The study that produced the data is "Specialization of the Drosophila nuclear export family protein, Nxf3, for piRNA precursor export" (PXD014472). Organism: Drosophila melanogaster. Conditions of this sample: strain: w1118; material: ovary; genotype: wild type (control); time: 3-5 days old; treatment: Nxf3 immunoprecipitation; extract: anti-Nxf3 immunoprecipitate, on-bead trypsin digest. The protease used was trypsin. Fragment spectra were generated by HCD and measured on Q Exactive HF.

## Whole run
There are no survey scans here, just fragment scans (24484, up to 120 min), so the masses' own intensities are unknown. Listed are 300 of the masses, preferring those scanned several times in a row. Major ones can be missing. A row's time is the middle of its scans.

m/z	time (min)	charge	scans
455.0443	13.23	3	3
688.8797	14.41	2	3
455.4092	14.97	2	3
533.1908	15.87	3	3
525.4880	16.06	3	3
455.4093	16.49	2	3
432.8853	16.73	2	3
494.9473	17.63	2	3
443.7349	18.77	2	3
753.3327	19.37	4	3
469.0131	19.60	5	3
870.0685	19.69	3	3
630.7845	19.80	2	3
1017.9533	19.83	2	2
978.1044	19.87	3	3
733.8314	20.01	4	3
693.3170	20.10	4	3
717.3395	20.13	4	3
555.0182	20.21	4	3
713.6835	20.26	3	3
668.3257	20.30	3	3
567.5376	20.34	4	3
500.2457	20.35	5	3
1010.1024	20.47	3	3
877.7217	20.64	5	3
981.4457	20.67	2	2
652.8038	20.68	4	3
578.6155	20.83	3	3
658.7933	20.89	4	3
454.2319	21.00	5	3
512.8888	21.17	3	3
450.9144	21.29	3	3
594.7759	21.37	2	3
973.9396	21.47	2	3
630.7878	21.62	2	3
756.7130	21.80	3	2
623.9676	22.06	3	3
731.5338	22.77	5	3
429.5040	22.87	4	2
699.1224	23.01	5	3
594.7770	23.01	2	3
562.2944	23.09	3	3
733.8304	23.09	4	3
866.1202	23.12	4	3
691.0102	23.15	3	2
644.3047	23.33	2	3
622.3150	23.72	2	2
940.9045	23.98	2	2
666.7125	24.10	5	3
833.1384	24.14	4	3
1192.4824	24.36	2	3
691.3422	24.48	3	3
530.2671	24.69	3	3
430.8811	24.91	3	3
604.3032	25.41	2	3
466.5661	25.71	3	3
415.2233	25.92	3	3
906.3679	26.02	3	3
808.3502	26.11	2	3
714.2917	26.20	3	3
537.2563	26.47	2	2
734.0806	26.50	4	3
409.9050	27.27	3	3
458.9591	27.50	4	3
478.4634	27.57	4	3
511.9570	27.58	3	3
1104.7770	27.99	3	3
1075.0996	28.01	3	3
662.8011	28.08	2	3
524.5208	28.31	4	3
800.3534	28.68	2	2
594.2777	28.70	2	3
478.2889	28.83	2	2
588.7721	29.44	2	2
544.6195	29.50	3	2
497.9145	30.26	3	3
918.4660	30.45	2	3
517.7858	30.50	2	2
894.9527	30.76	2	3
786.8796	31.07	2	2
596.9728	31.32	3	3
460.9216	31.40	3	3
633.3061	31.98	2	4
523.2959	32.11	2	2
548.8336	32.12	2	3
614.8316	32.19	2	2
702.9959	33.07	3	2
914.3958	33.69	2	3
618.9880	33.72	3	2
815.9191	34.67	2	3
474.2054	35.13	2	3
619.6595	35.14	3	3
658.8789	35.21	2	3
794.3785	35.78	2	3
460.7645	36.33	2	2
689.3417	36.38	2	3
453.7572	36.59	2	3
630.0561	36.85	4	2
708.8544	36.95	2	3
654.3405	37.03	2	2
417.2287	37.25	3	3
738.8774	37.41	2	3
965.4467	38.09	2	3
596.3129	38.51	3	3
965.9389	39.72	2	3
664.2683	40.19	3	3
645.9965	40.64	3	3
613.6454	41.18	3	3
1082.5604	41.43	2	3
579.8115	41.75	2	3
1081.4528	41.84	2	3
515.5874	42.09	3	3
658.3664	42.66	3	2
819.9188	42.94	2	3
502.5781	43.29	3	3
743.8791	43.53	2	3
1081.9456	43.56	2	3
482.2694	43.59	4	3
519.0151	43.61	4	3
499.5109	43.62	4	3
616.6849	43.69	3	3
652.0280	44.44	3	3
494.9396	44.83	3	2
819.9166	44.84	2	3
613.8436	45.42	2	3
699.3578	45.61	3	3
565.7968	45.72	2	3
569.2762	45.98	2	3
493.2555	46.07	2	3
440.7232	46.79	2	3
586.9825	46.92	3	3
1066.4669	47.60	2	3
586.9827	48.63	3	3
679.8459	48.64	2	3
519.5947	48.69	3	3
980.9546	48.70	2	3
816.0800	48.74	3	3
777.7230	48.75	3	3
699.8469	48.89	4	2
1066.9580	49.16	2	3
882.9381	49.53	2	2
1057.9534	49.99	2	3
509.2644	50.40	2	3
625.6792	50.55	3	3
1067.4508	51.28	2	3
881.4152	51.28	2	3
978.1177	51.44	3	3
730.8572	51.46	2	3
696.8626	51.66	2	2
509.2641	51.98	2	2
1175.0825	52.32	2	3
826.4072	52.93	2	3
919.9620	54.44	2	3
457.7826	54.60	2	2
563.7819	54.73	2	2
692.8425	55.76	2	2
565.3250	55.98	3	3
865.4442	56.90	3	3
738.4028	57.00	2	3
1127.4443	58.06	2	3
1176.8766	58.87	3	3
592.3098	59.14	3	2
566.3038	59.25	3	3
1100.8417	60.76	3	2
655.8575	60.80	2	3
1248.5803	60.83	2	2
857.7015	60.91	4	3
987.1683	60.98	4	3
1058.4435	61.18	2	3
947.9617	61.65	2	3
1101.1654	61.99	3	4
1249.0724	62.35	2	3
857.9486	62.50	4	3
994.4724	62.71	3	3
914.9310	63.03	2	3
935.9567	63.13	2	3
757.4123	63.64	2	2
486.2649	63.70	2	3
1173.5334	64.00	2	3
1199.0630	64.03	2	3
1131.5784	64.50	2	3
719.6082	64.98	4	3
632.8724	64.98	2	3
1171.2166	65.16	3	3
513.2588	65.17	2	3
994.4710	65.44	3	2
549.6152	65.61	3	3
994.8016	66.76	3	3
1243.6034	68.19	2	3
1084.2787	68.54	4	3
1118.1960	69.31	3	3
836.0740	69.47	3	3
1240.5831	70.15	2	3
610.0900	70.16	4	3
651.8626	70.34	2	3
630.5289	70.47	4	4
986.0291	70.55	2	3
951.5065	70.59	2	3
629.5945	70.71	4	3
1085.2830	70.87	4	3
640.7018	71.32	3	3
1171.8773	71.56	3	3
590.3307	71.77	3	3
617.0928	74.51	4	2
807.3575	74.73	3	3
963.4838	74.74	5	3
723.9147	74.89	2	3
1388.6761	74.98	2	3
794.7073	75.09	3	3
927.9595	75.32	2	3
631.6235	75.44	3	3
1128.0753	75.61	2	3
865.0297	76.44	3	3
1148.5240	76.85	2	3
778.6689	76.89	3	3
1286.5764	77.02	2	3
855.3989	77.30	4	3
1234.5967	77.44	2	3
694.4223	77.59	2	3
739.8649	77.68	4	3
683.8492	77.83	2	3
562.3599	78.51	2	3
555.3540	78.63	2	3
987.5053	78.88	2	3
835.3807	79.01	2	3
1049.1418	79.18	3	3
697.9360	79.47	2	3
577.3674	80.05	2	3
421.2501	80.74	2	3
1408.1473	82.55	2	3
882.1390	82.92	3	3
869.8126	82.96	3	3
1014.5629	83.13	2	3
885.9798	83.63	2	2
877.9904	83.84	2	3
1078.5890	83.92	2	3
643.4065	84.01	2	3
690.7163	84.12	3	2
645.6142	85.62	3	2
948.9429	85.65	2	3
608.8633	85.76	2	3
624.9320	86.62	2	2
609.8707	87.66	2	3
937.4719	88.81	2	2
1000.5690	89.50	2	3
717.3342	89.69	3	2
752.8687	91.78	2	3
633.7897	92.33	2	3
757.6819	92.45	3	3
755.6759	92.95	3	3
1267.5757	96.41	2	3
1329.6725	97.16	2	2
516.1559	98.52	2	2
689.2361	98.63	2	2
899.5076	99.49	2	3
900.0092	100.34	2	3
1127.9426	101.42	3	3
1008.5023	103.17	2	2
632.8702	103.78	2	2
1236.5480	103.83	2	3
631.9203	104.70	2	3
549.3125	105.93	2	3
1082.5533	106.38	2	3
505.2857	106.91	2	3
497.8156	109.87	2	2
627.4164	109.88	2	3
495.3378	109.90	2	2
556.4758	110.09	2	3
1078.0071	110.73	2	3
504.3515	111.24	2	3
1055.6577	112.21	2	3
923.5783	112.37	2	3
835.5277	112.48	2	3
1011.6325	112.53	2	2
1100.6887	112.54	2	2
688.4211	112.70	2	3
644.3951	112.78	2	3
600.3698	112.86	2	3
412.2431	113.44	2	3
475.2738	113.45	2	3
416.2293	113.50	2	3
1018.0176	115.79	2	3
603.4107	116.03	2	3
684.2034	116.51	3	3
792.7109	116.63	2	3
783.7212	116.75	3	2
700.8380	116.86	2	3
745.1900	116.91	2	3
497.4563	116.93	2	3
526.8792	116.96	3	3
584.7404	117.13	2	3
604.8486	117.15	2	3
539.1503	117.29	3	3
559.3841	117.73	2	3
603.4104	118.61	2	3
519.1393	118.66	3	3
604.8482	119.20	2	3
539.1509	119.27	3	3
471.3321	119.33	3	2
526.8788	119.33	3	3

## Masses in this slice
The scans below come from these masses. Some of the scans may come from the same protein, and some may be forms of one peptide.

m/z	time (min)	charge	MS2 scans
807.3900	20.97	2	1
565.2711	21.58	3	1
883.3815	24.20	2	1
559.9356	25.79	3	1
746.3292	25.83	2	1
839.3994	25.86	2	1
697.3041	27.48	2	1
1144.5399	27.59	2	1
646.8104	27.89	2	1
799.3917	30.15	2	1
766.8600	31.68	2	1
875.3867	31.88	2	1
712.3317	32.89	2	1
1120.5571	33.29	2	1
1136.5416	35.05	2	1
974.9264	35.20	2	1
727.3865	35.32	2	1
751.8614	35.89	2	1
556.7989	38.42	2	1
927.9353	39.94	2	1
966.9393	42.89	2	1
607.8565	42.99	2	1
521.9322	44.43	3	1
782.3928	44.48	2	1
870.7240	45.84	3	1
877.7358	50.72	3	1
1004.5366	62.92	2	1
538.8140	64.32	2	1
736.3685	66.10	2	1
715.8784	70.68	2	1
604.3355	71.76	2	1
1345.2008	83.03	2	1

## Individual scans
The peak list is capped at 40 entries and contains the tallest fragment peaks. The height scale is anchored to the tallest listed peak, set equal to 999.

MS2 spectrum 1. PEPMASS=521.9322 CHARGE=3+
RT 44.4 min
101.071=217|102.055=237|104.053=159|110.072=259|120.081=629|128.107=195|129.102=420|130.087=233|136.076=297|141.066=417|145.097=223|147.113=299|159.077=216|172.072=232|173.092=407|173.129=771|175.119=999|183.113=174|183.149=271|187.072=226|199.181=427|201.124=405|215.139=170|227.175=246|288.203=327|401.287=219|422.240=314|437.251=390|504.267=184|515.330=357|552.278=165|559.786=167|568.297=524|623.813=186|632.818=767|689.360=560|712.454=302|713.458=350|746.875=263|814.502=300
Fragment ions:
m/z 175.12: y1+ +R
m/z 437.25: y3+ +YV
m/z 552.28: y4+ +D
m/z 504.27: y8++
m/z 568.30: y9++ +Q
m/z 632.82: y10++ +E
m/z 689.36: y11++ +I
m/z 746.88: y12++ +D
m/z 187.07: b2+ +AD
m/z 559.79: y9-NH3++
m/z 623.81: y10-H2O++
m/z 159.08: a2+
m/z 101.07: imm. Q
m/z 102.06: imm. E
m/z 136.08: imm. Y
Candidate: ADIEQALRDDYVR (0.99)
Source protein: Defective chorion protein, FC177 isoform (dec, P18171)

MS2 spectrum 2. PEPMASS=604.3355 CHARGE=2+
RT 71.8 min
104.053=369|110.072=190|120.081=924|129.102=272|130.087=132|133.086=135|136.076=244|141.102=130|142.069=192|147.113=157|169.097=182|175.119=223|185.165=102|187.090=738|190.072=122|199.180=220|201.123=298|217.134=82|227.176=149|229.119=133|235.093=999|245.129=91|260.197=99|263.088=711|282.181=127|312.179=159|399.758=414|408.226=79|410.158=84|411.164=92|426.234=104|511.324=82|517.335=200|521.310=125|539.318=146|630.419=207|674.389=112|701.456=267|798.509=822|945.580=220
Fragment ions:
m/z 147.11: y1+ +K
m/z 260.20: y2+ +L
m/z 517.34: y5+ +GSL
m/z 630.42: y6+ +L
m/z 701.46: y7+ +A
m/z 798.51: y8+ +P
m/z 399.76: y8++
m/z 945.58: y9+ +F
m/z 263.09: b2+ +MM
m/z 410.16: b3+ +F
m/z 129.10: y1-H2O+
m/z 130.09: y1-NH3+
m/z 235.09: a2+
m/z 141.10: PA-CO internal
m/z 169.10: PA internal
m/z 199.18: LL-CO internal
m/z 201.12: SL internal
m/z 217.13: FP-CO internal
m/z 227.18: LL internal
m/z 245.13: FP internal
m/z 282.18: PAL internal
m/z 426.23: PALGS internal
m/z 539.32: PALGSL internal
m/z 104.05: imm. M
m/z 120.08: imm. F
Candidate: MMFPALGSLLK (0.99)
Source protein: Defective chorion protein, FC177 isoform (dec, P18171)

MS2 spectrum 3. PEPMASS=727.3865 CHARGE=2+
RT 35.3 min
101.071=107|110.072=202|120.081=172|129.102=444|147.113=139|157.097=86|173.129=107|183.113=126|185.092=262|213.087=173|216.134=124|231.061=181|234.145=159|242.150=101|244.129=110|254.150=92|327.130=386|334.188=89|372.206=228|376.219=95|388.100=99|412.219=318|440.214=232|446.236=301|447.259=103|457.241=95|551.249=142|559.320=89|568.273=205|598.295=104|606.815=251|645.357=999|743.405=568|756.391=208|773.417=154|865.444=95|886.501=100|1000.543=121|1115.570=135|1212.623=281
Fragment ions:
m/z 147.11: y1+ +K
m/z 234.15: y2+ +S
m/z 376.22: y4+ +AA
m/z 447.26: y5+ +A
m/z 645.36: y7+ +PT
m/z 773.42: y8+ +Q
m/z 886.50: y9+ +L
m/z 1000.54: y10+ +N
m/z 1115.57: y11+ +D
m/z 1212.62: y12+ +P
m/z 606.82: y12++
m/z 242.15: b3+ +GAI
m/z 568.27: b6+ +PDN
m/z 129.10: y1-H2O+
m/z 216.13: y2-H2O+
m/z 756.39: y8-NH3+
m/z 551.25: b6-NH3+
m/z 101.07: a2+
m/z 185.09: PD-CO internal
m/z 213.09: PD internal
m/z 244.13: TAA internal
m/z 327.13: PDN internal
m/z 412.22: PTAAA internal
m/z 440.21: IPDN internal
Candidate: GAIPDNLQPTAAASK (0.99)
Source protein: Defective chorion protein, FC177 isoform (dec, P18171)

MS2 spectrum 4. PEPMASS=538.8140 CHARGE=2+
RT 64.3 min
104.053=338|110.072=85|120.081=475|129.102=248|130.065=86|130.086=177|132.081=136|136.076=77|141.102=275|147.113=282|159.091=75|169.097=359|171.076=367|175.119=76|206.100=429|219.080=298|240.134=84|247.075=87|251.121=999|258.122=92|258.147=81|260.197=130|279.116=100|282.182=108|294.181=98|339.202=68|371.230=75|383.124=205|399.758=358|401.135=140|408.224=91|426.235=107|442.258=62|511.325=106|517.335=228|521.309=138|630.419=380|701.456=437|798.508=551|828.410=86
Relative to scan 2, this peptide measures about 131.04 Da lighter. Shared peaks include that scan's y1+, y2+, y5+, y6+, y7+, y8+ and y8++. Shifted by that mass: scan 2's b3+ to 279.12 (b2+ here).
Fragment ions:
m/z 147.11: y1+ +K
m/z 260.20: y2+ +L
m/z 517.34: y5+ +GSL
m/z 630.42: y6+ +L
m/z 701.46: y7+ +A
m/z 798.51: y8+ +P
m/z 399.76: y8++
m/z 279.12: b2+ +MF
m/z 129.10: y1-H2O+
m/z 130.09: y1-NH3+
m/z 251.12: a2+
m/z 141.10: PA-CO internal
m/z 169.10: PA internal
m/z 240.13: LGS-H2O internal
m/z 258.15: LGS internal
m/z 282.18: PAL internal
m/z 339.20: PALG internal
m/z 371.23: LGSL internal
m/z 426.24: PALGS internal
m/z 104.05: imm. M
m/z 120.08: imm. F
Candidate: MFPALGSLLK (0.99)
Source protein: Defective chorion protein, FC177 isoform (dec, P18171)

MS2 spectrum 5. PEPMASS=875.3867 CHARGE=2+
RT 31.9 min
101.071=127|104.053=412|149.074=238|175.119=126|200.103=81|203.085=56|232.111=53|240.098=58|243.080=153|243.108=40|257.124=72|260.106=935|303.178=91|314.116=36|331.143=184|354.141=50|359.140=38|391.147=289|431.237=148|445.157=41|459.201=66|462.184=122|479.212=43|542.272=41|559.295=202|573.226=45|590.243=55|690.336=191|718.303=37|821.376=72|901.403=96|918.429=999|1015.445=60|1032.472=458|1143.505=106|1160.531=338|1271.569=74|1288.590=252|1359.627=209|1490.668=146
Fragment ions:
m/z 175.12: y1+ +R
m/z 303.18: y2+ +Q
m/z 431.24: y3+ +Q
m/z 559.30: y4+ +Q
m/z 690.34: y5+ +M
m/z 821.38: y6+ +M
m/z 918.43: y7+ +P
m/z 1032.47: y8+ +N
m/z 1160.53: y9+ +Q
m/z 1288.59: y10+ +Q
m/z 1359.63: y11+ +A
m/z 1490.67: y12+ +M
m/z 260.11: b2+ +MQ
m/z 391.15: b3+ +M
m/z 462.18: b4+ +A
m/z 590.24: b5+ +Q
m/z 718.30: b6+ +Q
m/z 542.27: y4-NH3+
m/z 901.40: y7-NH3+
m/z 1015.45: y8-NH3+
m/z 1143.51: y9-NH3+
m/z 1271.57: y10-NH3+
m/z 243.08: b2-NH3+
m/z 445.16: b4-NH3+
m/z 232.11: a2+
m/z 200.10: AQ internal
m/z 203.09: MA internal
m/z 243.11: QN internal
m/z 257.12: QQ internal
m/z 331.14: QMA internal
m/z 459.20: QMAQ internal
m/z 101.07: imm. Q
m/z 104.05: imm. M
Candidate: MQMAQQNPMMQQQR (0.99)
Source protein: Defective chorion protein, FC177 isoform (dec, P18171)

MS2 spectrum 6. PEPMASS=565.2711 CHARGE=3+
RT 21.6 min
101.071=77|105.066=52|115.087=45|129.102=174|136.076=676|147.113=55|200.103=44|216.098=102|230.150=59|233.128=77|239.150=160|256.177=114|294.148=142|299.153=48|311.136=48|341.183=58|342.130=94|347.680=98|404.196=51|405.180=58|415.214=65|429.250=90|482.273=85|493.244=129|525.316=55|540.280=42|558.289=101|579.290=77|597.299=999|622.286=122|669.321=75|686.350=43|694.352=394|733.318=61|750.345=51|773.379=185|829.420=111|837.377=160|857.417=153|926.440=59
Fragment ions:
m/z 147.11: y1+ +K
m/z 294.15: y2+ +M[Oxidation]
m/z 493.24: y4+ +AQ
m/z 622.29: y5+ +E
m/z 750.35: y6+ +Q
m/z 837.38: y7+ +S
m/z 256.18: b2+ +VR
m/z 482.27: b4+ +PE
m/z 597.30: b5+ +D
m/z 299.15: b5++
m/z 694.35: b6+ +P
m/z 347.68: b6++
m/z 857.42: b7+ +Y
m/z 129.10: y1-H2O+
m/z 230.15: y2-CH4SO+
m/z 404.20: y3-H2O+
m/z 405.18: y3-NH3+
m/z 558.29: y5-CH4SO+
m/z 686.35: y6-CH4SO+
m/z 733.32: y6-NH3+
m/z 773.38: y7-CH4SO+
m/z 239.15: b2-NH3+
m/z 233.13: b4-NH3++
m/z 579.29: b5-H2O+
m/z 926.44: b8-H2O+
m/z 829.42: a7+
m/z 200.10: AQ internal
m/z 216.10: SQ internal
m/z 342.13: PED internal
m/z 101.07: imm. Q
m/z 136.08: imm. Y
Candidate: VRPEDPYSQEAQM[Oxidation]K (0.99)
Source protein: Defective chorion protein, FC177 isoform (dec, P18171)

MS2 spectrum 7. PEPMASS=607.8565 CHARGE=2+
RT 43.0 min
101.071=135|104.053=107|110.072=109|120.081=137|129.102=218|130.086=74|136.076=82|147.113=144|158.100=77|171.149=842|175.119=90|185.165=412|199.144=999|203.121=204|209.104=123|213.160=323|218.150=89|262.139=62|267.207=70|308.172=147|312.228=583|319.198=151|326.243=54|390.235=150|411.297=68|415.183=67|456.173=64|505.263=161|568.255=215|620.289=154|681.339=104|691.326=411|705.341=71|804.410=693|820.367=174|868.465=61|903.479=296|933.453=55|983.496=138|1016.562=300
Fragment ions:
m/z 147.11: y1+ +K
m/z 218.15: y2+ +A
m/z 319.20: y3+ +T
m/z 390.24: y4+ +A
m/z 505.26: y5+ +D
m/z 620.29: y6+ +D
m/z 691.33: y7+ +A
m/z 804.41: y8+ +L
m/z 903.48: y9+ +V
m/z 1016.56: y10+ +L
m/z 199.14: b2+ +VV
m/z 312.23: b3+ +L
m/z 411.30: b4+ +V
m/z 129.10: y1-H2O+
m/z 130.09: y1-NH3+
m/z 171.15: a2+
m/z 185.17: VL-CO internal
m/z 213.16: VL internal
m/z 326.24: LVL internal
m/z 415.18: LADD internal
Candidate: VVLVLADDATAK (0.99)
Source protein: Defective chorion protein, FC177 isoform (dec, P18171)

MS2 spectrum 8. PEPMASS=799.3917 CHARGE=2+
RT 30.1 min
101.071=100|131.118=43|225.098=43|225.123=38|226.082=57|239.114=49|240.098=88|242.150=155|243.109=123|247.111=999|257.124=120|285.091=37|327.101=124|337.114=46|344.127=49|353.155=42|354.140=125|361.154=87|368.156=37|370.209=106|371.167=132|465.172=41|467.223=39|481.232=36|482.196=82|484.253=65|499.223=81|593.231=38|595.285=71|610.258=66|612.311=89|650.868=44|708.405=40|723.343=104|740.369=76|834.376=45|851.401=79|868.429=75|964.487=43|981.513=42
Fragment ions:
m/z 247.11: y2+ +PM
m/z 361.15: y3+ +N
m/z 242.15: b2+ +IQ
m/z 370.21: b3+ +Q
m/z 484.25: b4+ +N
m/z 612.31: b5+ +Q
m/z 740.37: b6+ +Q
m/z 868.43: b7+ +Q
m/z 981.51: b8+ +I
m/z 344.13: y3-NH3+
m/z 225.12: b2-NH3+
m/z 467.22: b4-NH3+
m/z 595.29: b5-NH3+
m/z 723.34: b6-NH3+
m/z 851.40: b7-NH3+
m/z 964.49: b8-NH3+
m/z 243.11: QN internal
m/z 257.12: QQ internal
m/z 371.17: QQN internal
m/z 101.07: imm. Q
Candidate: IQQNQQQIQQNPM (0.99)
Source protein: Defective chorion protein, FC177 isoform (dec, P18171)

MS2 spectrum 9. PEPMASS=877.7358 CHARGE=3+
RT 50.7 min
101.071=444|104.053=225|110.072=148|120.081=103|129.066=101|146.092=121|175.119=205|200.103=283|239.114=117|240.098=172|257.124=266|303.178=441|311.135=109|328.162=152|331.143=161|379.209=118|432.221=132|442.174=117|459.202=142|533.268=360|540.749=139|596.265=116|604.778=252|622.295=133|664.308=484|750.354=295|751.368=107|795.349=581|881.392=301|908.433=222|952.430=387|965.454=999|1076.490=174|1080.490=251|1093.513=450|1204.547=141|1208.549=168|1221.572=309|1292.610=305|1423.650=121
Fragment ions:
m/z 175.12: y1+ +R
m/z 303.18: y2+ +Q
m/z 432.22: y3+ +E
m/z 533.27: y4+ +T
m/z 664.31: y5+ +M
m/z 795.35: y6+ +M
m/z 908.43: y7+ +L
m/z 965.45: y8+ +G
m/z 1093.51: y9+ +Q
m/z 1221.57: y10+ +Q
m/z 1292.61: y11+ +A
m/z 1423.65: y12+ +M
m/z 379.21: b3+ +IQH
m/z 622.30: b5+ +DQ
m/z 750.35: b6+ +Q
m/z 881.39: b7+ +M
m/z 952.43: b8+ +A
m/z 1080.49: b9+ +Q
m/z 540.75: b9++
m/z 1208.55: b10+ +Q
m/z 604.78: b10++
m/z 1076.49: y9-NH3+
m/z 1204.55: y10-NH3+
m/z 596.27: b10-NH3++
m/z 200.10: AQ internal
m/z 257.12: QQ internal
m/z 328.16: AQQ internal
m/z 331.14: QMA internal
m/z 459.20: QQMA internal
m/z 101.07: imm. Q
m/z 104.05: imm. M
m/z 110.07: imm. H
Candidate: IQHDQQMAQQMAQQGLMMTEQR (0.99)
Source protein: Defective chorion protein, FC177 isoform (dec, P18171)

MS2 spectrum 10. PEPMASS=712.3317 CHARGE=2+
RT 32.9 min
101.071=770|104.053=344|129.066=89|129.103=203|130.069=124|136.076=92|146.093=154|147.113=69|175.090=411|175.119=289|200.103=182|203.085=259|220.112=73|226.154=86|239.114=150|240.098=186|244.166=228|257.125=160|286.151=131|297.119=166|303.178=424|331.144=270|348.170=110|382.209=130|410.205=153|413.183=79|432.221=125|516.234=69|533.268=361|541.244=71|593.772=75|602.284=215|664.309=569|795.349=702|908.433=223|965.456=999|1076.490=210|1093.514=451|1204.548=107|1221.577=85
Compared with scan 9, the neutral mass is about 1207.54 Da lighter. Recurring here: that scan's y3+, y4+, y5+, y6+, y7+, y8+, y9+ and y10+.
Fragment ions:
m/z 175.12: y1+ +R
m/z 303.18: y2+ +Q
m/z 432.22: y3+ +E
m/z 533.27: y4+ +T
m/z 664.31: y5+ +M
m/z 795.35: y6+ +M
m/z 908.43: y7+ +L
m/z 965.46: y8+ +G
m/z 1093.51: y9+ +Q
m/z 1221.58: y10+ +Q
m/z 203.09: b2+ +MA
m/z 331.14: b3+ +Q
m/z 286.15: y2-NH3+
m/z 1076.49: y9-NH3+
m/z 1204.55: y10-NH3+
m/z 602.28: y10-H2O++
m/z 175.09: a2+
m/z 200.10: AQ internal
m/z 257.13: QQ internal
m/z 101.07: imm. Q
m/z 104.05: imm. M
Candidate: MAQQGLMMTEQR (0.99)
Source protein: Defective chorion protein, FC177 isoform (dec, P18171)

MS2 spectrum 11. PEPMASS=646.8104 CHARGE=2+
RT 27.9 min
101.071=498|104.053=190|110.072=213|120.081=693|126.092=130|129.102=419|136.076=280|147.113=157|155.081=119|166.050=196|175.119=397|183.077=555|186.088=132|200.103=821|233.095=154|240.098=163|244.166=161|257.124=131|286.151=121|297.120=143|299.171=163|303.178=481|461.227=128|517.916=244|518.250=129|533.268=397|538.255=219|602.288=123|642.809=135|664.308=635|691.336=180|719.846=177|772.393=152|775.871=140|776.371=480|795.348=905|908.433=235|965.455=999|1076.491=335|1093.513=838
Against scan 10, the neutral mass is about 131.04 Da lighter. The peaks in common include that scan's y1+, y2+, y4+, y5+, y6+, y7+, y8+ and y9+. Shifted by that mass: scan 10's b3+ to 200.10 (b2+ here).
Fragment ions:
m/z 175.12: y1+ +R
m/z 303.18: y2+ +Q
m/z 533.27: y4+ +TE
m/z 664.31: y5+ +M
m/z 795.35: y6+ +M
m/z 908.43: y7+ +L
m/z 965.46: y8+ +G
m/z 1093.51: y9+ +Q
m/z 200.10: b2+ +AQ
m/z 286.15: y2-NH3+
m/z 1076.49: y9-NH3+
m/z 538.26: y9-H2O++
m/z 602.29: y10-H2O++
m/z 183.08: b2-NH3+
m/z 186.09: QG internal
m/z 233.10: MT internal
m/z 257.12: QQ internal
m/z 299.17: QGL internal
m/z 101.07: imm. Q
m/z 104.05: imm. M
Candidate: AQQGLMMTEQR (0.99)
Source protein: Defective chorion protein, FC177 isoform (dec, P18171)

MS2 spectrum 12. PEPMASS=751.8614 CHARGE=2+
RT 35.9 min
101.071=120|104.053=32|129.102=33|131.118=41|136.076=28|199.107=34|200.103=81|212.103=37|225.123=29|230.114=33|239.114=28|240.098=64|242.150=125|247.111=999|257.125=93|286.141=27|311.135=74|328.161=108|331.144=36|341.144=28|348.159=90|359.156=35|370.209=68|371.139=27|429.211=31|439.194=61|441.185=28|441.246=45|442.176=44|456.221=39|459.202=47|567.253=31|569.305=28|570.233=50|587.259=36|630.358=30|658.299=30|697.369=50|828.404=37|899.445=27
Fragment ions:
m/z 247.11: y2+ +PM
m/z 348.16: y3+ +T
m/z 242.15: b2+ +IQ
m/z 370.21: b3+ +Q
m/z 441.25: b4+ +A
m/z 569.31: b5+ +Q
m/z 697.37: b6+ +Q
m/z 828.40: b7+ +M
m/z 899.45: b8+ +A
m/z 225.12: b2-NH3+
m/z 199.11: TP internal
m/z 200.10: QA internal
m/z 212.10: QT-H2O internal
m/z 230.11: QT internal
m/z 257.13: QQ internal
m/z 328.16: QQA internal
m/z 331.14: QMA internal
m/z 429.21: AQQT internal
m/z 456.22: QQAQ internal
m/z 459.20: AQQM internal
m/z 101.07: imm. Q
m/z 104.05: imm. M
Candidate: IQQAQQMAQQTPM (0.99)
Source protein: Defective chorion protein, FC177 isoform (dec, P18171)

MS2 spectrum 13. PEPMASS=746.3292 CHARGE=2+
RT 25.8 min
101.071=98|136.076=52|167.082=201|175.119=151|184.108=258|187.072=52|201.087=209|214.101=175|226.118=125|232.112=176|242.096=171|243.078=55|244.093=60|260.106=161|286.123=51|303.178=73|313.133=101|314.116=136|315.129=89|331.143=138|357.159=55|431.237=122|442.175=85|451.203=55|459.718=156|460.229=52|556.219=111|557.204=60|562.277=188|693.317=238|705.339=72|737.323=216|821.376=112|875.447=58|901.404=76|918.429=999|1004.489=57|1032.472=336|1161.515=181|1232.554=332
Fragment ions:
m/z 175.12: y1+ +R
m/z 303.18: y2+ +Q
m/z 431.24: y3+ +Q
m/z 562.28: y4+ +M
m/z 693.32: y5+ +M
m/z 821.38: y6+ +Q
m/z 918.43: y7+ +P
m/z 459.72: y7++
m/z 1032.47: y8+ +N
m/z 1161.52: y9+ +E
m/z 1232.55: y10+ +A
m/z 260.11: b2+ +QM
m/z 331.14: b3+ +A
m/z 901.40: y7-NH3+
m/z 451.20: y7-NH3++
m/z 242.10: b2-H2O+
m/z 243.08: b2-NH3+
m/z 313.13: b3-H2O+
m/z 314.12: b3-NH3+
m/z 442.18: b4-H2O+
m/z 556.22: b5-H2O+
m/z 557.20: b5-NH3+
m/z 101.07: a1+
m/z 232.11: a2+
m/z 737.32: prec-H2O++
m/z 201.09: AE internal
m/z 226.12: PQ internal
m/z 244.09: EN internal
m/z 315.13: AEN internal
m/z 357.16: PQM internal
Candidate: QMAENPQMMQQR (0.99)
Source protein: Defective chorion protein, FC177 isoform (dec, P18171)

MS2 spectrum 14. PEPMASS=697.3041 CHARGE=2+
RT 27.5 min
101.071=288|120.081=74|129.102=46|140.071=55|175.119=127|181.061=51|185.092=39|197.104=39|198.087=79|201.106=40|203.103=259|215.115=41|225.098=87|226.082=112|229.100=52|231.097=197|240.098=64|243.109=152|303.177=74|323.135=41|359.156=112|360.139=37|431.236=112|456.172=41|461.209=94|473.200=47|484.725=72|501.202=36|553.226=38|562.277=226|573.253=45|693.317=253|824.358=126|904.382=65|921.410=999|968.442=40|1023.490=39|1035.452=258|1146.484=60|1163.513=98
Fragment ions:
m/z 175.12: y1+ +R
m/z 303.18: y2+ +Q
m/z 431.24: y3+ +Q
m/z 562.28: y4+ +M
m/z 693.32: y5+ +M
m/z 824.36: y6+ +M
m/z 921.41: y7+ +P
m/z 461.21: y7++
m/z 1035.45: y8+ +N
m/z 1163.51: y9+ +Q
m/z 231.10: b2+ +TE
m/z 359.16: b3+ +Q
m/z 473.20: b4+ +N
m/z 904.38: y7-NH3+
m/z 1146.48: y9-NH3+
m/z 456.17: b4-NH3+
m/z 553.23: b5-NH3+
m/z 203.10: a2+
m/z 201.11: PM-CO internal
m/z 215.12: QN-CO internal
m/z 229.10: PM internal
m/z 243.11: QN internal
m/z 360.14: PMM internal
m/z 101.07: imm. Q
Candidate: TEQNPMMMQQR (0.99)
Source protein: Defective chorion protein, FC177 isoform (dec, P18171)

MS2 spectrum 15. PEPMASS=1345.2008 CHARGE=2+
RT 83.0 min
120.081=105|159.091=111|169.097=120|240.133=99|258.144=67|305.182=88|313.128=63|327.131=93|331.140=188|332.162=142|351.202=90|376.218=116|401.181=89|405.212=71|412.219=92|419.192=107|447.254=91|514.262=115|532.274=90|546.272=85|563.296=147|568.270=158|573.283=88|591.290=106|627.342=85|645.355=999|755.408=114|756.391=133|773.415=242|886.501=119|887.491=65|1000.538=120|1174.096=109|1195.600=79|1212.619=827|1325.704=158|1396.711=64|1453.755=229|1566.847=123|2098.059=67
Fragment ions:
m/z 305.18: y3+ +ASK
m/z 376.22: y4+ +A
m/z 447.25: y5+ +A
m/z 645.36: y7+ +PT
m/z 773.42: y8+ +Q
m/z 886.50: y9+ +L
m/z 1000.54: y10+ +N
m/z 1212.62: y12+ +PD
m/z 1325.70: y13+ +I
m/z 1453.76: y15+ +GA
m/z 1566.85: y16+ +L
m/z 331.14: b3+ +WGS
m/z 591.29: b5+ +LF
m/z 627.34: y7-H2O+
m/z 755.41: y8-H2O+
m/z 756.39: y8-NH3+
m/z 1195.60: y12-NH3+
m/z 313.13: b3-H2O+
m/z 573.28: b5-H2O+
m/z 563.30: a5+
m/z 169.10: PA internal
m/z 240.13: GSL-H2O internal
m/z 258.14: GSL internal
m/z 327.13: PDN internal
m/z 332.16: PAY internal
m/z 405.21: GSLF internal
m/z 412.22: PTAAA internal
m/z 419.19: PAYS internal
m/z 532.27: PAYSI internal
m/z 568.27: PDNLQ internal
m/z 120.08: imm. F
m/z 159.09: imm. W
Candidate: WGSLFPAYSILGAIPDNLQPTAAASK at M+1 (0.90)
Source protein: Defective chorion protein, FC177 isoform (dec, P18171)

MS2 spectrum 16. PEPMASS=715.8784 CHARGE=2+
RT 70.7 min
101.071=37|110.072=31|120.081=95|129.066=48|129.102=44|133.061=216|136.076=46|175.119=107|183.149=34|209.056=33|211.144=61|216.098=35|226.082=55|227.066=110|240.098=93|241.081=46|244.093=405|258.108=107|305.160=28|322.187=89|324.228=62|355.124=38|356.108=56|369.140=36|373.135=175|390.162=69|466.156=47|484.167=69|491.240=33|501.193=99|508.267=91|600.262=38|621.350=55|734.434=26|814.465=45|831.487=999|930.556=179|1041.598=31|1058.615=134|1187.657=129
Fragment ions:
m/z 175.12: y1+ +R
m/z 322.19: y2+ +F
m/z 508.27: y3+ +W
m/z 621.35: y4+ +L
m/z 734.43: y5+ +L
m/z 831.49: y6+ +P
m/z 930.56: y7+ +V
m/z 1058.62: y8+ +Q
m/z 1187.66: y9+ +E
m/z 244.09: b2+ +DQ
m/z 373.14: b3+ +E
m/z 501.19: b4+ +Q
m/z 600.26: b5+ +V
m/z 305.16: y2-NH3+
m/z 491.24: y3-NH3+
m/z 814.47: y6-NH3+
m/z 226.08: b2-H2O+
m/z 227.07: b2-NH3+
m/z 355.12: b3-H2O+
m/z 356.11: b3-NH3+
m/z 484.17: b4-NH3+
m/z 216.10: a2+
m/z 183.15: PL-CO internal
m/z 211.14: PL internal
m/z 240.10: QE-H2O internal
m/z 258.11: QE internal
m/z 324.23: PLL internal
m/z 101.07: imm. Q
m/z 120.08: imm. F
Candidate: DQEQVPLLWFR (0.99)
Source protein: Defective chorion protein, FC177 isoform (dec, P18171)

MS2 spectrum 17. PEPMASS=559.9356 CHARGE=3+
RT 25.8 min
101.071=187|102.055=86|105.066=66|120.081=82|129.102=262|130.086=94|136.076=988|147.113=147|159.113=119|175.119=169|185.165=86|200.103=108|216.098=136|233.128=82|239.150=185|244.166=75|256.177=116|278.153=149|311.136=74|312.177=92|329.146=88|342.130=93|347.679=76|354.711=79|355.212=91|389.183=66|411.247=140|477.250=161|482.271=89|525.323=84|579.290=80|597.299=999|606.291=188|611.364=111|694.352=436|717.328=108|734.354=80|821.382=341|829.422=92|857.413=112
Compared with scan 6, this peptide measures about 16.01 Da lighter. The peaks in common include scan 6's b2+, b4+, b5+, b6+, b6++, b7+ and y1+. Shifted by that mass: that scan's y4+ to 477.25, y5+ to 606.29, y6+ to 734.35, y7+ to 821.38.
Fragment ions:
m/z 147.11: y1+ +K
m/z 278.15: y2+ +M
m/z 477.25: y4+ +AQ
m/z 606.29: y5+ +E
m/z 734.35: y6+ +Q
m/z 821.38: y7+ +S
m/z 256.18: b2+ +VR
m/z 482.27: b4+ +PE
m/z 597.30: b5+ +D
m/z 694.35: b6+ +P
m/z 347.68: b6++
m/z 857.41: b7+ +Y
m/z 129.10: y1-H2O+
m/z 130.09: y1-NH3+
m/z 389.18: y3-NH3+
m/z 717.33: y6-NH3+
m/z 239.15: b2-NH3+
m/z 120.08: b2-NH3++
m/z 233.13: b4-NH3++
m/z 579.29: b5-H2O+
m/z 829.42: a7+
m/z 200.10: AQ internal
m/z 216.10: SQ internal
m/z 311.14: QEA-H2O internal
m/z 329.15: QEA internal
m/z 342.13: PED internal
m/z 101.07: imm. Q
m/z 102.06: imm. E
m/z 136.08: imm. Y
Candidate: VRPEDPYSQEAQMK (0.99)
Source protein: Defective chorion protein, FC177 isoform (dec, P18171)

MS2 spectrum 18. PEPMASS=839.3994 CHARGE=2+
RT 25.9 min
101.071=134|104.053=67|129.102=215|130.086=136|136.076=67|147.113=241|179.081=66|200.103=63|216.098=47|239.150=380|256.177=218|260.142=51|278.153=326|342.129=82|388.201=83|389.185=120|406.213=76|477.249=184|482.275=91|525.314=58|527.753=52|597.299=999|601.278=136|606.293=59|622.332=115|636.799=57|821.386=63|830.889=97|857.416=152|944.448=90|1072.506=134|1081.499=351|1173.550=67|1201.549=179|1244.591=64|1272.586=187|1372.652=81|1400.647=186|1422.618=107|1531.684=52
The same neutral mass as scan 17, in a different charge state and at about the same time. Recurring here: that scan's b4+, b5+, b7+, y1+, y2+, y4+, y5+ and y7+.
Fragment ions:
m/z 147.11: y1+ +K
m/z 278.15: y2+ +M
m/z 406.21: y3+ +Q
m/z 477.25: y4+ +A
m/z 606.29: y5+ +E
m/z 821.39: y7+ +SQ
m/z 1081.50: y9+ +PY
m/z 1422.62: y12+ +PED
m/z 256.18: b2+ +VR
m/z 482.28: b4+ +PE
m/z 597.30: b5+ +D
m/z 857.42: b7+ +PY
m/z 944.45: b8+ +S
m/z 1072.51: b9+ +Q
m/z 1201.55: b10+ +E
m/z 601.28: b10++
m/z 1272.59: b11+ +A
m/z 636.80: b11++
m/z 1400.65: b12+ +Q
m/z 1531.68: b13+ +M
m/z 129.10: y1-H2O+
m/z 130.09: y1-NH3+
m/z 260.14: y2-H2O+
m/z 388.20: y3-H2O+
m/z 389.19: y3-NH3+
m/z 239.15: b2-NH3+
m/z 527.75: b9-H2O++
m/z 1173.55: a10+
m/z 1244.59: a11+
m/z 1372.65: a12+
m/z 830.89: prec-NH3++
m/z 200.10: AQ internal
m/z 216.10: SQ internal
m/z 342.13: PED internal
m/z 101.07: imm. Q
m/z 104.05: imm. M
m/z 136.08: imm. Y
Candidate: VRPEDPYSQEAQMK (0.99)
Source protein: Defective chorion protein, FC177 isoform (dec, P18171)

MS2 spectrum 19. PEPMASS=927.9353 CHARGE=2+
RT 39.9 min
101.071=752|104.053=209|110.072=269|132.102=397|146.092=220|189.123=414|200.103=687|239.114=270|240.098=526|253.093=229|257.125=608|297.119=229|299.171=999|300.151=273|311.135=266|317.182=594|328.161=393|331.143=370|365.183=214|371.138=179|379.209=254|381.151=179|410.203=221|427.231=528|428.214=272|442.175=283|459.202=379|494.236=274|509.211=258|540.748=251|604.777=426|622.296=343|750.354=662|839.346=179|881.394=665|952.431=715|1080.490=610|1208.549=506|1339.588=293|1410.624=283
Compared with scan 9, this peptide measures about 776.33 Da lighter. The peaks in common include that scan's b5+, b6+, b7+, b8+, b9+, b9++, b10+ and b10++. Shifted by that mass: that scan's y7+ to 132.10 (y1+ here), y8+ to 189.12 (y2+ here), y9+ to 317.18 (y3+ here).
Fragment ions:
m/z 132.10: y1+ +L
m/z 189.12: y2+ +G
m/z 317.18: y3+ +Q
m/z 379.21: b3+ +IQH
m/z 494.24: b4+ +D
m/z 622.30: b5+ +Q
m/z 750.35: b6+ +Q
m/z 881.39: b7+ +M
m/z 952.43: b8+ +A
m/z 1080.49: b9+ +Q
m/z 540.75: b9++
m/z 1208.55: b10+ +Q
m/z 604.78: b10++
m/z 1339.59: b11+ +M
m/z 1410.62: b12+ +A
m/z 299.17: y3-H2O+
m/z 427.23: y4-H2O+
m/z 428.21: y4-NH3+
m/z 200.10: AQ internal
m/z 253.09: HD internal
m/z 257.13: QQ internal
m/z 328.16: AQQ internal
m/z 331.14: QMA internal
m/z 381.15: QHD internal
m/z 459.20: QQMA internal
m/z 509.21: QHDQ internal
m/z 101.07: imm. Q
m/z 104.05: imm. M
m/z 110.07: imm. H
Candidate: IQHDQQMAQQMAQQGL (0.99)
Source protein: Defective chorion protein, FC177 isoform (dec, P18171)

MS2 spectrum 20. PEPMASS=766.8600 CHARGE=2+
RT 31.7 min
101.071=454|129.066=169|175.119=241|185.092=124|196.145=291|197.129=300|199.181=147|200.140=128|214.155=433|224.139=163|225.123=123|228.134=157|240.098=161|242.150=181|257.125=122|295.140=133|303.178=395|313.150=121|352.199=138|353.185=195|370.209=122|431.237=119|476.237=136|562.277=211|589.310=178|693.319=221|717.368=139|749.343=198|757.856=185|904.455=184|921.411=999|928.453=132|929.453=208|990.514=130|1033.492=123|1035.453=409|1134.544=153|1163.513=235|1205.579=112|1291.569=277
Fragment ions:
m/z 175.12: y1+ +R
m/z 303.18: y2+ +Q
m/z 431.24: y3+ +Q
m/z 562.28: y4+ +M
m/z 693.32: y5+ +M
m/z 921.41: y7+ +PM
m/z 1035.45: y8+ +N
m/z 1163.51: y9+ +Q
m/z 1291.57: y10+ +Q
m/z 242.15: b2+ +QI
m/z 370.21: b3+ +Q
m/z 224.14: b2-H2O+
m/z 225.12: b2-NH3+
m/z 352.20: b3-H2O+
m/z 353.19: b3-NH3+
m/z 101.07: a1+
m/z 214.16: a2+
m/z 757.86: prec-H2O++
m/z 257.13: QQ internal
Candidate: QIQQNPMMMQQR (0.99)
Source protein: Defective chorion protein, FC177 isoform (dec, P18171)

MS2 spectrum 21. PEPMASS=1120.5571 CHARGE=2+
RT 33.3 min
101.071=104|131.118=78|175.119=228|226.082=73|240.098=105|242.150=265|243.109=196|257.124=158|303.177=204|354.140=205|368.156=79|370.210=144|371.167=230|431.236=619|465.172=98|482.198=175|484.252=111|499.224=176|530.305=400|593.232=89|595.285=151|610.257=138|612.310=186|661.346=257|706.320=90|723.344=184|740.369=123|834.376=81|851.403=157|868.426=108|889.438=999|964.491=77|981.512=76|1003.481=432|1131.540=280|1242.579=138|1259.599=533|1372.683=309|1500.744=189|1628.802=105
Against scan 8, the neutral mass is about 642.33 Da heavier. Recurring here: that scan's b2+, b3+, b4+, b5+, b6+, b7+ and b8+. Shifted by that mass: that scan's y2+ to 889.44 (y7+ here), y3+ to 1003.48 (y8+ here).
Fragment ions:
m/z 175.12: y1+ +R
m/z 303.18: y2+ +Q
m/z 431.24: y3+ +Q
m/z 530.31: y4+ +V
m/z 661.35: y5+ +M
m/z 889.44: y7+ +PM
m/z 1003.48: y8+ +N
m/z 1131.54: y9+ +Q
m/z 1259.60: y10+ +Q
m/z 1372.68: y11+ +I
m/z 1500.74: y12+ +Q
m/z 1628.80: y13+ +Q
m/z 242.15: b2+ +IQ
m/z 370.21: b3+ +Q
m/z 484.25: b4+ +N
m/z 612.31: b5+ +Q
m/z 740.37: b6+ +Q
m/z 868.43: b7+ +Q
m/z 981.51: b8+ +I
m/z 1242.58: y10-NH3+
m/z 595.29: b5-NH3+
m/z 723.34: b6-NH3+
m/z 851.40: b7-NH3+
m/z 964.49: b8-NH3+
m/z 243.11: QN internal
m/z 257.12: QQ internal
m/z 371.17: QQN internal
m/z 499.22: QQNQ internal
m/z 101.07: imm. Q
Candidate: IQQNQQQIQQNPMMVQQR (0.99)
Source protein: Defective chorion protein, FC177 isoform (dec, P18171)

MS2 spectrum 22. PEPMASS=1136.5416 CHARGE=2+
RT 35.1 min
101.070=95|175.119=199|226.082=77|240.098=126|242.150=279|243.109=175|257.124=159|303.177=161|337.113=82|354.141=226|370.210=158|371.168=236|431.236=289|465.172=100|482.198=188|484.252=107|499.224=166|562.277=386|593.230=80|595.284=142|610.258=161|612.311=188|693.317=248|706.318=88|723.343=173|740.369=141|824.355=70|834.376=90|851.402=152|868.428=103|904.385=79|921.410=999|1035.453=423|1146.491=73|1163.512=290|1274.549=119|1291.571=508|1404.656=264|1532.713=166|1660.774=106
Compared with scan 8, this peptide measures about 674.30 Da heavier. Shared peaks include scan 8's b2+, b3+, b4+, b5+, b6+ and b7+. Shifted by that mass: that scan's y2+ to 921.41 (y7+ here), y3+ to 1035.45 (y8+ here).
Fragment ions:
m/z 175.12: y1+ +R
m/z 303.18: y2+ +Q
m/z 431.24: y3+ +Q
m/z 562.28: y4+ +M
m/z 693.32: y5+ +M
m/z 824.36: y6+ +M
m/z 921.41: y7+ +P
m/z 1035.45: y8+ +N
m/z 1163.51: y9+ +Q
m/z 1291.57: y10+ +Q
m/z 1404.66: y11+ +I
m/z 1532.71: y12+ +Q
m/z 1660.77: y13+ +Q
m/z 242.15: b2+ +IQ
m/z 370.21: b3+ +Q
m/z 484.25: b4+ +N
m/z 612.31: b5+ +Q
m/z 740.37: b6+ +Q
m/z 868.43: b7+ +Q
m/z 904.39: y7-NH3+
m/z 1146.49: y9-NH3+
m/z 1274.55: y10-NH3+
m/z 595.28: b5-NH3+
m/z 723.34: b6-NH3+
m/z 851.40: b7-NH3+
m/z 243.11: QN internal
m/z 257.12: QQ internal
m/z 371.17: QQN internal
m/z 499.22: QQNQ internal
m/z 101.07: imm. Q
Candidate: IQQNQQQIQQNPMMMQQR (0.99)
Source protein: Defective chorion protein, FC177 isoform (dec, P18171)

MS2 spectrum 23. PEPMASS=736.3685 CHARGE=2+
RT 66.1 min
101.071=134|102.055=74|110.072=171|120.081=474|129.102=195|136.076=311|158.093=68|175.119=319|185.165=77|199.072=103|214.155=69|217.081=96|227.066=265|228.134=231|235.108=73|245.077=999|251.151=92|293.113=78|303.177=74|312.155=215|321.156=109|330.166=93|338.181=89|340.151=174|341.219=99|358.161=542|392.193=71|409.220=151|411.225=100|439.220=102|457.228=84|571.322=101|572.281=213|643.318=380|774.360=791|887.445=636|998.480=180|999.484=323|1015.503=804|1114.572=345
Fragment ions:
m/z 175.12: y1+ +R
m/z 338.18: y2+ +Y
m/z 409.22: y3+ +A
m/z 572.28: y4+ +Y
m/z 643.32: y5+ +A
m/z 774.36: y6+ +M
m/z 887.45: y7+ +I
m/z 1015.50: y8+ +Q
m/z 1114.57: y9+ +V
m/z 245.08: b2+ +ED
m/z 358.16: b3+ +I
m/z 457.23: b4+ +V
m/z 158.09: y1-NH3+
m/z 321.16: y2-NH3+
m/z 392.19: y3-NH3+
m/z 998.48: y8-NH3+
m/z 227.07: b2-H2O+
m/z 340.15: b3-H2O+
m/z 439.22: b4-H2O+
m/z 102.06: a1+
m/z 217.08: a2+
m/z 330.17: a3+
m/z 228.13: VQ internal
m/z 235.11: AY internal
m/z 341.22: IVQ internal
m/z 101.07: imm. Q
m/z 136.08: imm. Y
Candidate: EDIVQIMAYAYR (0.99)
Source protein: Defective chorion protein, FC177 isoform (dec, P18171)

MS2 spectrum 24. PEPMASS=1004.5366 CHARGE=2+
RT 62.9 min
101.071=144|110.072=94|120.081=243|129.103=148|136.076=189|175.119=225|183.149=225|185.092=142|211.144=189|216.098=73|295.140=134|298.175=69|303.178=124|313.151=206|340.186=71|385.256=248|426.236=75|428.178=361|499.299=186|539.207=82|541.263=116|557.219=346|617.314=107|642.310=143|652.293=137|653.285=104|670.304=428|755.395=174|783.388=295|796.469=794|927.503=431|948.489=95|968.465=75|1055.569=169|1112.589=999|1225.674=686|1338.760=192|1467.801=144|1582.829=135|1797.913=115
Fragment ions:
m/z 175.12: y1+ +R
m/z 385.26: y3+ +PI
m/z 499.30: y4+ +N
m/z 796.47: y7+ +PSI
m/z 927.50: y8+ +M
m/z 1055.57: y9+ +Q
m/z 1112.59: y10+ +G
m/z 1225.67: y11+ +L
m/z 1338.76: y12+ +I
m/z 1467.80: y13+ +E
m/z 1582.83: y14+ +D
m/z 1797.91: y16+ +SQ
m/z 211.14: b2+ +IP
m/z 298.18: b3+ +S
m/z 426.24: b4+ +Q
m/z 541.26: b5+ +D
m/z 670.30: b6+ +E
m/z 783.39: b7+ +I
m/z 652.29: b6-H2O+
m/z 653.29: b6-NH3+
m/z 183.15: a2+
m/z 642.31: a6+
m/z 755.40: a7+
m/z 185.09: PS internal
m/z 216.10: SQ internal
m/z 295.14: PSQ-H2O internal
m/z 313.15: PSQ internal
m/z 428.18: PSQD internal
m/z 557.22: PSQDE internal
m/z 101.07: imm. Q
Candidate: IPSQDEILGQMPSINPIR (0.99)
Source protein: Defective chorion protein, FC177 isoform (dec, P18171)

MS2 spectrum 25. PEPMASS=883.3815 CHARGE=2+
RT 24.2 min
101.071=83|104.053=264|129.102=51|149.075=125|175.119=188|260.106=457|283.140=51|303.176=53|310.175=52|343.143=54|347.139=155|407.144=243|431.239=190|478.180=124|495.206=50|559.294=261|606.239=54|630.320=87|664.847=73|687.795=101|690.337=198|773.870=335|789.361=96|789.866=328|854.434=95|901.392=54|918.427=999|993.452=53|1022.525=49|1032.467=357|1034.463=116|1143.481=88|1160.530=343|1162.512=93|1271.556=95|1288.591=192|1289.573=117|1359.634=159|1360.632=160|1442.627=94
Compared with scan 5, this peptide measures about 15.99 Da heavier. Shared peaks include scan 5's y3+, y4+, y5+, y7+, y8+, y9+, y10+ and y11+. Shifted by that mass: that scan's b3+ to 407.14, b4+ to 478.18, b5+ to 606.24.
Fragment ions:
m/z 175.12: y1+ +R
m/z 303.18: y2+ +Q
m/z 431.24: y3+ +Q
m/z 559.29: y4+ +Q
m/z 690.34: y5+ +M
m/z 918.43: y7+ +PM
m/z 1032.47: y8+ +N
m/z 1160.53: y9+ +Q
m/z 1288.59: y10+ +Q
m/z 1359.63: y11+ +A
m/z 260.11: b2+ +MQ
m/z 407.14: b3+ +M[Oxidation]
m/z 478.18: b4+ +A
m/z 606.24: b5+ +Q
m/z 901.39: y7-NH3+
m/z 1271.56: y10-NH3+
m/z 343.14: b3-CH4SO+
m/z 1143.48: b10-CH4SO+
m/z 347.14: QM[Oxidation]A internal
m/z 101.07: imm. Q
m/z 104.05: imm. M
m/z 1360.63: y11+ isotope
Candidate: MQM[Oxidation]AQQNPMMQQQR (0.99)
Source protein: Defective chorion protein, FC177 isoform (dec, P18171)

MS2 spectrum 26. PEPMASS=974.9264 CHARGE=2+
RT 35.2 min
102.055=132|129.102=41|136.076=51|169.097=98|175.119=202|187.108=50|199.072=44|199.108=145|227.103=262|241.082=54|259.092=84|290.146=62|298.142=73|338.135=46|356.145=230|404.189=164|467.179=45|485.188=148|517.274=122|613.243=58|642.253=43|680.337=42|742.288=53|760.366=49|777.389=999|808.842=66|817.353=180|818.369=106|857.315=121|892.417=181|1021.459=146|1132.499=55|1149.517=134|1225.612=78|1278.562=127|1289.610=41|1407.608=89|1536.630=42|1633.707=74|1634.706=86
Fragment ions:
m/z 175.12: y1+ +R
m/z 1289.61: y10+
m/z 1634.71: y13+ +TED
m/z 817.35: y6-NH3+
m/z 1225.61: y10-CH4SO+
m/z 642.25: b5-H2O+
m/z 102.06: imm. E
Candidate: QWTEDPQMVQQM[Oxidation]QQR (0.45); or QWTEDPQM[Oxidation]VQQMQQR (0.15); or other (0.40)
Positional isomers that this scan does not fully resolve.
Source protein: Defective chorion protein, FC177 isoform (dec, P18171), if the peptide is right

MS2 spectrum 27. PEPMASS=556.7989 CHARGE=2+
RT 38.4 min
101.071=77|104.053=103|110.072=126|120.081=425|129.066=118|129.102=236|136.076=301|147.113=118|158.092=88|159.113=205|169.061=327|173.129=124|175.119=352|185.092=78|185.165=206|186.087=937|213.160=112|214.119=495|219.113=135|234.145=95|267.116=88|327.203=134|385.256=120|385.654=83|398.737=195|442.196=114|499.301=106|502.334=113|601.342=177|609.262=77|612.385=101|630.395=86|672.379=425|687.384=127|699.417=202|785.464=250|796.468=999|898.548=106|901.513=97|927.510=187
Compared with scan 24, the neutral mass is about 895.48 Da lighter. Recurring here: scan 24's y1+, y3+, y4+, y7+ and y8+.
Fragment ions:
m/z 175.12: y1+ +R
m/z 385.26: y3+ +PI
m/z 499.30: y4+ +N
m/z 612.39: y5+ +I
m/z 699.42: y6+ +S
m/z 796.47: y7+ +P
m/z 398.74: y7++
m/z 927.51: y8+ +M
m/z 186.09: b2+ +GQ
m/z 169.06: b2-NH3+
m/z 158.09: a2+
m/z 185.09: PS internal
m/z 101.07: imm. Q
m/z 104.05: imm. M
Candidate: GQMPSINPIR (0.99)
Source protein: Defective chorion protein, FC177 isoform (dec, P18171)

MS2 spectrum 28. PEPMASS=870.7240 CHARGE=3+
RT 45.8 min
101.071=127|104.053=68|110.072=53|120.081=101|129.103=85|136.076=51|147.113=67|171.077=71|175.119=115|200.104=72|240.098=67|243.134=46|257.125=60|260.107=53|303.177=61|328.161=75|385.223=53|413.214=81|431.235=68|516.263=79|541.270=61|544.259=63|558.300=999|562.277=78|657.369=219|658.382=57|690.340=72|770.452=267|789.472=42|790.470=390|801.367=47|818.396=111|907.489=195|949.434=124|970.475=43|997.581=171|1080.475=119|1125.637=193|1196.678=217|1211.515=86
Fragment ions:
m/z 175.12: y1+ +R
m/z 303.18: y2+ +Q
m/z 431.24: y3+ +Q
m/z 562.28: y4+ +M
m/z 690.34: y5+ +Q
m/z 818.40: y6+ +Q
m/z 949.43: y7+ +M
m/z 1080.48: y8+ +M
m/z 1211.52: y9+ +M
m/z 243.13: b2+ +IE
m/z 801.37: y6-NH3+
m/z 101.07: imm. Q
m/z 104.05: imm. M
Candidate: IEQAQQMAQQNQMMMQQMQQR at M+1 (0.85); or other (0.15)
Source protein: Defective chorion protein, FC177 isoform (dec, P18171)

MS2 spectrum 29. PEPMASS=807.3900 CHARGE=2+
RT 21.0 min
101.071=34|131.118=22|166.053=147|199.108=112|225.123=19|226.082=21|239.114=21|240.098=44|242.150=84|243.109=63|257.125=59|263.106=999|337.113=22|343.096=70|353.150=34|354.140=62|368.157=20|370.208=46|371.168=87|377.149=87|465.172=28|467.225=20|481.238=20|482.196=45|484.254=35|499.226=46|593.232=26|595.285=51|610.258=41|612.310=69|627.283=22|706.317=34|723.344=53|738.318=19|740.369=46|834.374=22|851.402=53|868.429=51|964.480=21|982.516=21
Compared with scan 8, this peptide measures about 16.00 Da heavier. Recurring here: that scan's b2+, b3+, b4+, b5+, b6+ and b7+. Moved by the same mass: scan 8's y2+ to 263.11, y3+ to 377.15.
Fragment ions:
m/z 166.05: y1+ +M[Oxidation]
m/z 263.11: y2+ +P
m/z 377.15: y3+ +N
m/z 242.15: b2+ +IQ
m/z 370.21: b3+ +Q
m/z 484.25: b4+ +N
m/z 612.31: b5+ +Q
m/z 740.37: b6+ +Q
m/z 868.43: b7+ +Q
m/z 199.11: y2-CH4SO+
m/z 225.12: b2-NH3+
m/z 467.23: b4-NH3+
m/z 595.29: b5-NH3+
m/z 723.34: b6-NH3+
m/z 851.40: b7-NH3+
m/z 964.48: b8-NH3+
m/z 243.11: QN internal
m/z 257.13: QQ internal
m/z 371.17: QQN internal
m/z 499.23: QQNQ internal
m/z 101.07: imm. Q
Candidate: IQQNQQQIQQNPM[Oxidation] (0.98)
Source protein: Defective chorion protein, FC177 isoform (dec, P18171)

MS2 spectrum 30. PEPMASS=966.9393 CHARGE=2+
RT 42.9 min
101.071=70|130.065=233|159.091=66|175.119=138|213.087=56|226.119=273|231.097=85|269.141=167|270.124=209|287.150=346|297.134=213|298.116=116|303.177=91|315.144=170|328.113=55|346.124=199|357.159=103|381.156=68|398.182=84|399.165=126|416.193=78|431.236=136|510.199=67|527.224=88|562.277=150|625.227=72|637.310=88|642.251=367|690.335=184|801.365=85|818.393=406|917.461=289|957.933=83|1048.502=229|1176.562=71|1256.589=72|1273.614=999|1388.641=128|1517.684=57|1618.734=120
Fragment ions:
m/z 175.12: y1+ +R
m/z 303.18: y2+ +Q
m/z 431.24: y3+ +Q
m/z 562.28: y4+ +M
m/z 690.34: y5+ +Q
m/z 818.39: y6+ +Q
m/z 917.46: y7+ +V
m/z 1048.50: y8+ +M
m/z 1176.56: y9+ +Q
m/z 1273.61: y10+ +P
m/z 637.31: y10++
m/z 1388.64: y11+ +D
m/z 1517.68: y12+ +E
m/z 1618.73: y13+ +T
m/z 315.14: b2+ +QW
m/z 416.19: b3+ +T
m/z 801.37: y6-NH3+
m/z 1256.59: y10-NH3+
m/z 297.13: b2-H2O+
m/z 298.12: b2-NH3+
m/z 398.18: b3-H2O+
m/z 399.17: b3-NH3+
m/z 527.22: b4-H2O+
m/z 642.25: b5-H2O+
m/z 101.07: a1+
m/z 287.15: a2+
m/z 957.93: prec-H2O++
m/z 213.09: DP internal
m/z 226.12: PQ internal
m/z 231.10: TE internal
m/z 328.11: TED-H2O internal
m/z 346.12: TED internal
m/z 357.16: PQM internal
m/z 159.09: imm. W
Candidate: QWTEDPQMVQQMQQR (0.99)
Source protein: Defective chorion protein, FC177 isoform (dec, P18171)

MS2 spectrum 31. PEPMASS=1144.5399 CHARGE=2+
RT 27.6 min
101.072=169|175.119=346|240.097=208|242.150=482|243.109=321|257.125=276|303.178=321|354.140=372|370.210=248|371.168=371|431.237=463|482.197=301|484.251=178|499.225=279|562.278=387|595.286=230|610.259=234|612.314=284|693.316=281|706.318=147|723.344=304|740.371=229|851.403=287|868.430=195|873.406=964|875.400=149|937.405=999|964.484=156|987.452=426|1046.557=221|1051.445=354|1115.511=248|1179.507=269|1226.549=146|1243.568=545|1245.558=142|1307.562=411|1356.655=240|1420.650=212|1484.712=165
Relative to scan 22, the neutral mass is about 16.00 Da heavier. Shared peaks include that scan's b5+, b6+, b7+, y1+, y2+, y3+, y4+ and y5+. Shifted by that mass: that scan's y7+ to 937.41, y8+ to 1051.45, y9+ to 1179.51, y10+ to 1307.56, y11+ to 1420.65.
Fragment ions:
m/z 175.12: y1+ +R
m/z 303.18: y2+ +Q
m/z 431.24: y3+ +Q
m/z 562.28: y4+ +M
m/z 693.32: y5+ +M
m/z 937.41: y7+ +PM[Oxidation]
m/z 1051.45: y8+ +N
m/z 1179.51: y9+ +Q
m/z 1307.56: y10+ +Q
m/z 1420.65: y11+ +I
m/z 242.15: b2+ +IQ
m/z 370.21: b3+ +Q
m/z 484.25: b4+ +N
m/z 612.31: b5+ +Q
m/z 740.37: b6+ +Q
m/z 868.43: b7+ +Q
m/z 873.41: y7-CH4SO+
m/z 987.45: y8-CH4SO+
m/z 1115.51: y9-CH4SO+
m/z 1243.57: y10-CH4SO+
m/z 1356.66: y11-CH4SO+
m/z 1484.71: y12-CH4SO+
m/z 595.29: b5-NH3+
m/z 723.34: b6-NH3+
m/z 851.40: b7-NH3+
m/z 964.48: b8-NH3+
m/z 243.11: QN internal
m/z 257.13: QQ internal
m/z 371.17: QQN internal
m/z 499.23: QQNQ internal
m/z 101.07: imm. Q
Candidate: IQQNQQQIQQNPM[Oxidation]MMQQR (0.90); or IQQNQQQIQQNPMM[Oxidation]MQQR (0.05)
Positional isomers that this scan does not fully resolve.
Source protein: Defective chorion protein, FC177 isoform (dec, P18171)

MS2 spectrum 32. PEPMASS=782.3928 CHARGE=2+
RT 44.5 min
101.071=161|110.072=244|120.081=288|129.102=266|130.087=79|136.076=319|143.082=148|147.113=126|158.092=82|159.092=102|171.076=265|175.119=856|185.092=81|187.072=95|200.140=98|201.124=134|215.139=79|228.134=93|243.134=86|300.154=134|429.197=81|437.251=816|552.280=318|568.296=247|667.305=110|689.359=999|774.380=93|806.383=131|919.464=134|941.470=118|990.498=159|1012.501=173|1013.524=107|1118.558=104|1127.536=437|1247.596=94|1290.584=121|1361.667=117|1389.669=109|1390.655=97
The same neutral mass as scan 1, in a different charge state and at about the same time. Shared peaks include that scan's b2+, y1+, y3+, y4+, y9++ and y11++.
Fragment ions:
m/z 175.12: y1+ +R
m/z 437.25: y3+ +YV
m/z 552.28: y4+ +D
m/z 667.31: y5+ +D
m/z 568.30: y9++
m/z 689.36: y11++ +IE
m/z 187.07: b2+ +AD
m/z 300.15: b3+ +I
m/z 429.20: b4+ +E
m/z 1012.50: b9+
m/z 1127.54: b10+ +D
m/z 1290.58: b11+ +Y
m/z 1389.67: b12+ +V
m/z 158.09: y1-NH3+
m/z 806.38: y6-NH3+
m/z 919.46: y7-NH3+
m/z 990.50: y8-NH3+
m/z 1118.56: y9-NH3+
m/z 1247.60: y10-NH3+
m/z 1361.67: a12+
m/z 215.14: IE-CO internal
m/z 243.13: IE internal
m/z 101.07: imm. Q
m/z 136.08: imm. Y
Candidate: ADIEQALRDDYVR (0.99)
Source protein: Defective chorion protein, FC177 isoform (dec, P18171)

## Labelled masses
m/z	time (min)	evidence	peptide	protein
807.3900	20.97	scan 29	IQQNQQQIQQNPM[Oxidation]	dec
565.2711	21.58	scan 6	VRPEDPYSQEAQM[Oxidation]K	dec
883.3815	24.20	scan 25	MQM[Oxidation]AQQNPMMQQQR	dec
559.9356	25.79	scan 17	VRPEDPYSQEAQMK	dec
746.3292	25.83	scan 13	QMAENPQMMQQR	dec
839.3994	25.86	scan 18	VRPEDPYSQEAQMK	dec
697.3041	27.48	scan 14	TEQNPMMMQQR	dec
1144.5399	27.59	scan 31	IQQNQQQIQQNPM[Oxidation]MMQQR (site uncertain)	dec
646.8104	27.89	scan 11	AQQGLMMTEQR	dec
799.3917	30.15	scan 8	IQQNQQQIQQNPM	dec
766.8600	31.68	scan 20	QIQQNPMMMQQR	dec
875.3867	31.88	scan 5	MQMAQQNPMMQQQR	dec
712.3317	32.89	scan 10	MAQQGLMMTEQR	dec
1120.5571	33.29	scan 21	IQQNQQQIQQNPMMVQQR	dec
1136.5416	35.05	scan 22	IQQNQQQIQQNPMMMQQR	dec
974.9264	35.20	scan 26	QWTEDPQMVQQM[Oxidation]QQR (only a guess)	dec, if the peptide is right
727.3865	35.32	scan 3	GAIPDNLQPTAAASK	dec
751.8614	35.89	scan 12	IQQAQQMAQQTPM	dec
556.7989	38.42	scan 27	GQMPSINPIR	dec
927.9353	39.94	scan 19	IQHDQQMAQQMAQQGL	dec
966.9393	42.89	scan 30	QWTEDPQMVQQMQQR	dec
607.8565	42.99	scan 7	VVLVLADDATAK	dec
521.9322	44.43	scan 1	ADIEQALRDDYVR	dec
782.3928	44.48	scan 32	ADIEQALRDDYVR	dec
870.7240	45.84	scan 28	IEQAQQMAQQNQMMMQQMQQR at M+1	dec
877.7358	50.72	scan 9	IQHDQQMAQQMAQQGLMMTEQR	dec
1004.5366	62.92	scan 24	IPSQDEILGQMPSINPIR	dec
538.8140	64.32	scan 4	MFPALGSLLK	dec
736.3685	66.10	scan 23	EDIVQIMAYAYR	dec
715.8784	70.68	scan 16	DQEQVPLLWFR	dec
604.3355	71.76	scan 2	MMFPALGSLLK	dec
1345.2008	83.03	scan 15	WGSLFPAYSILGAIPDNLQPTAAASK at M+1	dec

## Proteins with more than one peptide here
- Scans 1, 2, 3, 4, 5, 6, 7, 8, 9, 10, 11, 12, 13, 14, 15, 16, 17, 18, 19, 20, 21, 22, 23, 24, 25, 27, 28, 29, 30, 31 and 32: 25 peptides of Defective chorion protein, FC177 isoform (dec, P18171). These scans cover residues 46-63, 74-122, 288-301, 320-330, 408-420, 458-469, 491-501, 510-527, 588-605, 640-661, 672-684, 693-707, 716-741 and 750-770 of its 1590 residues. Scan 26 may belong here too.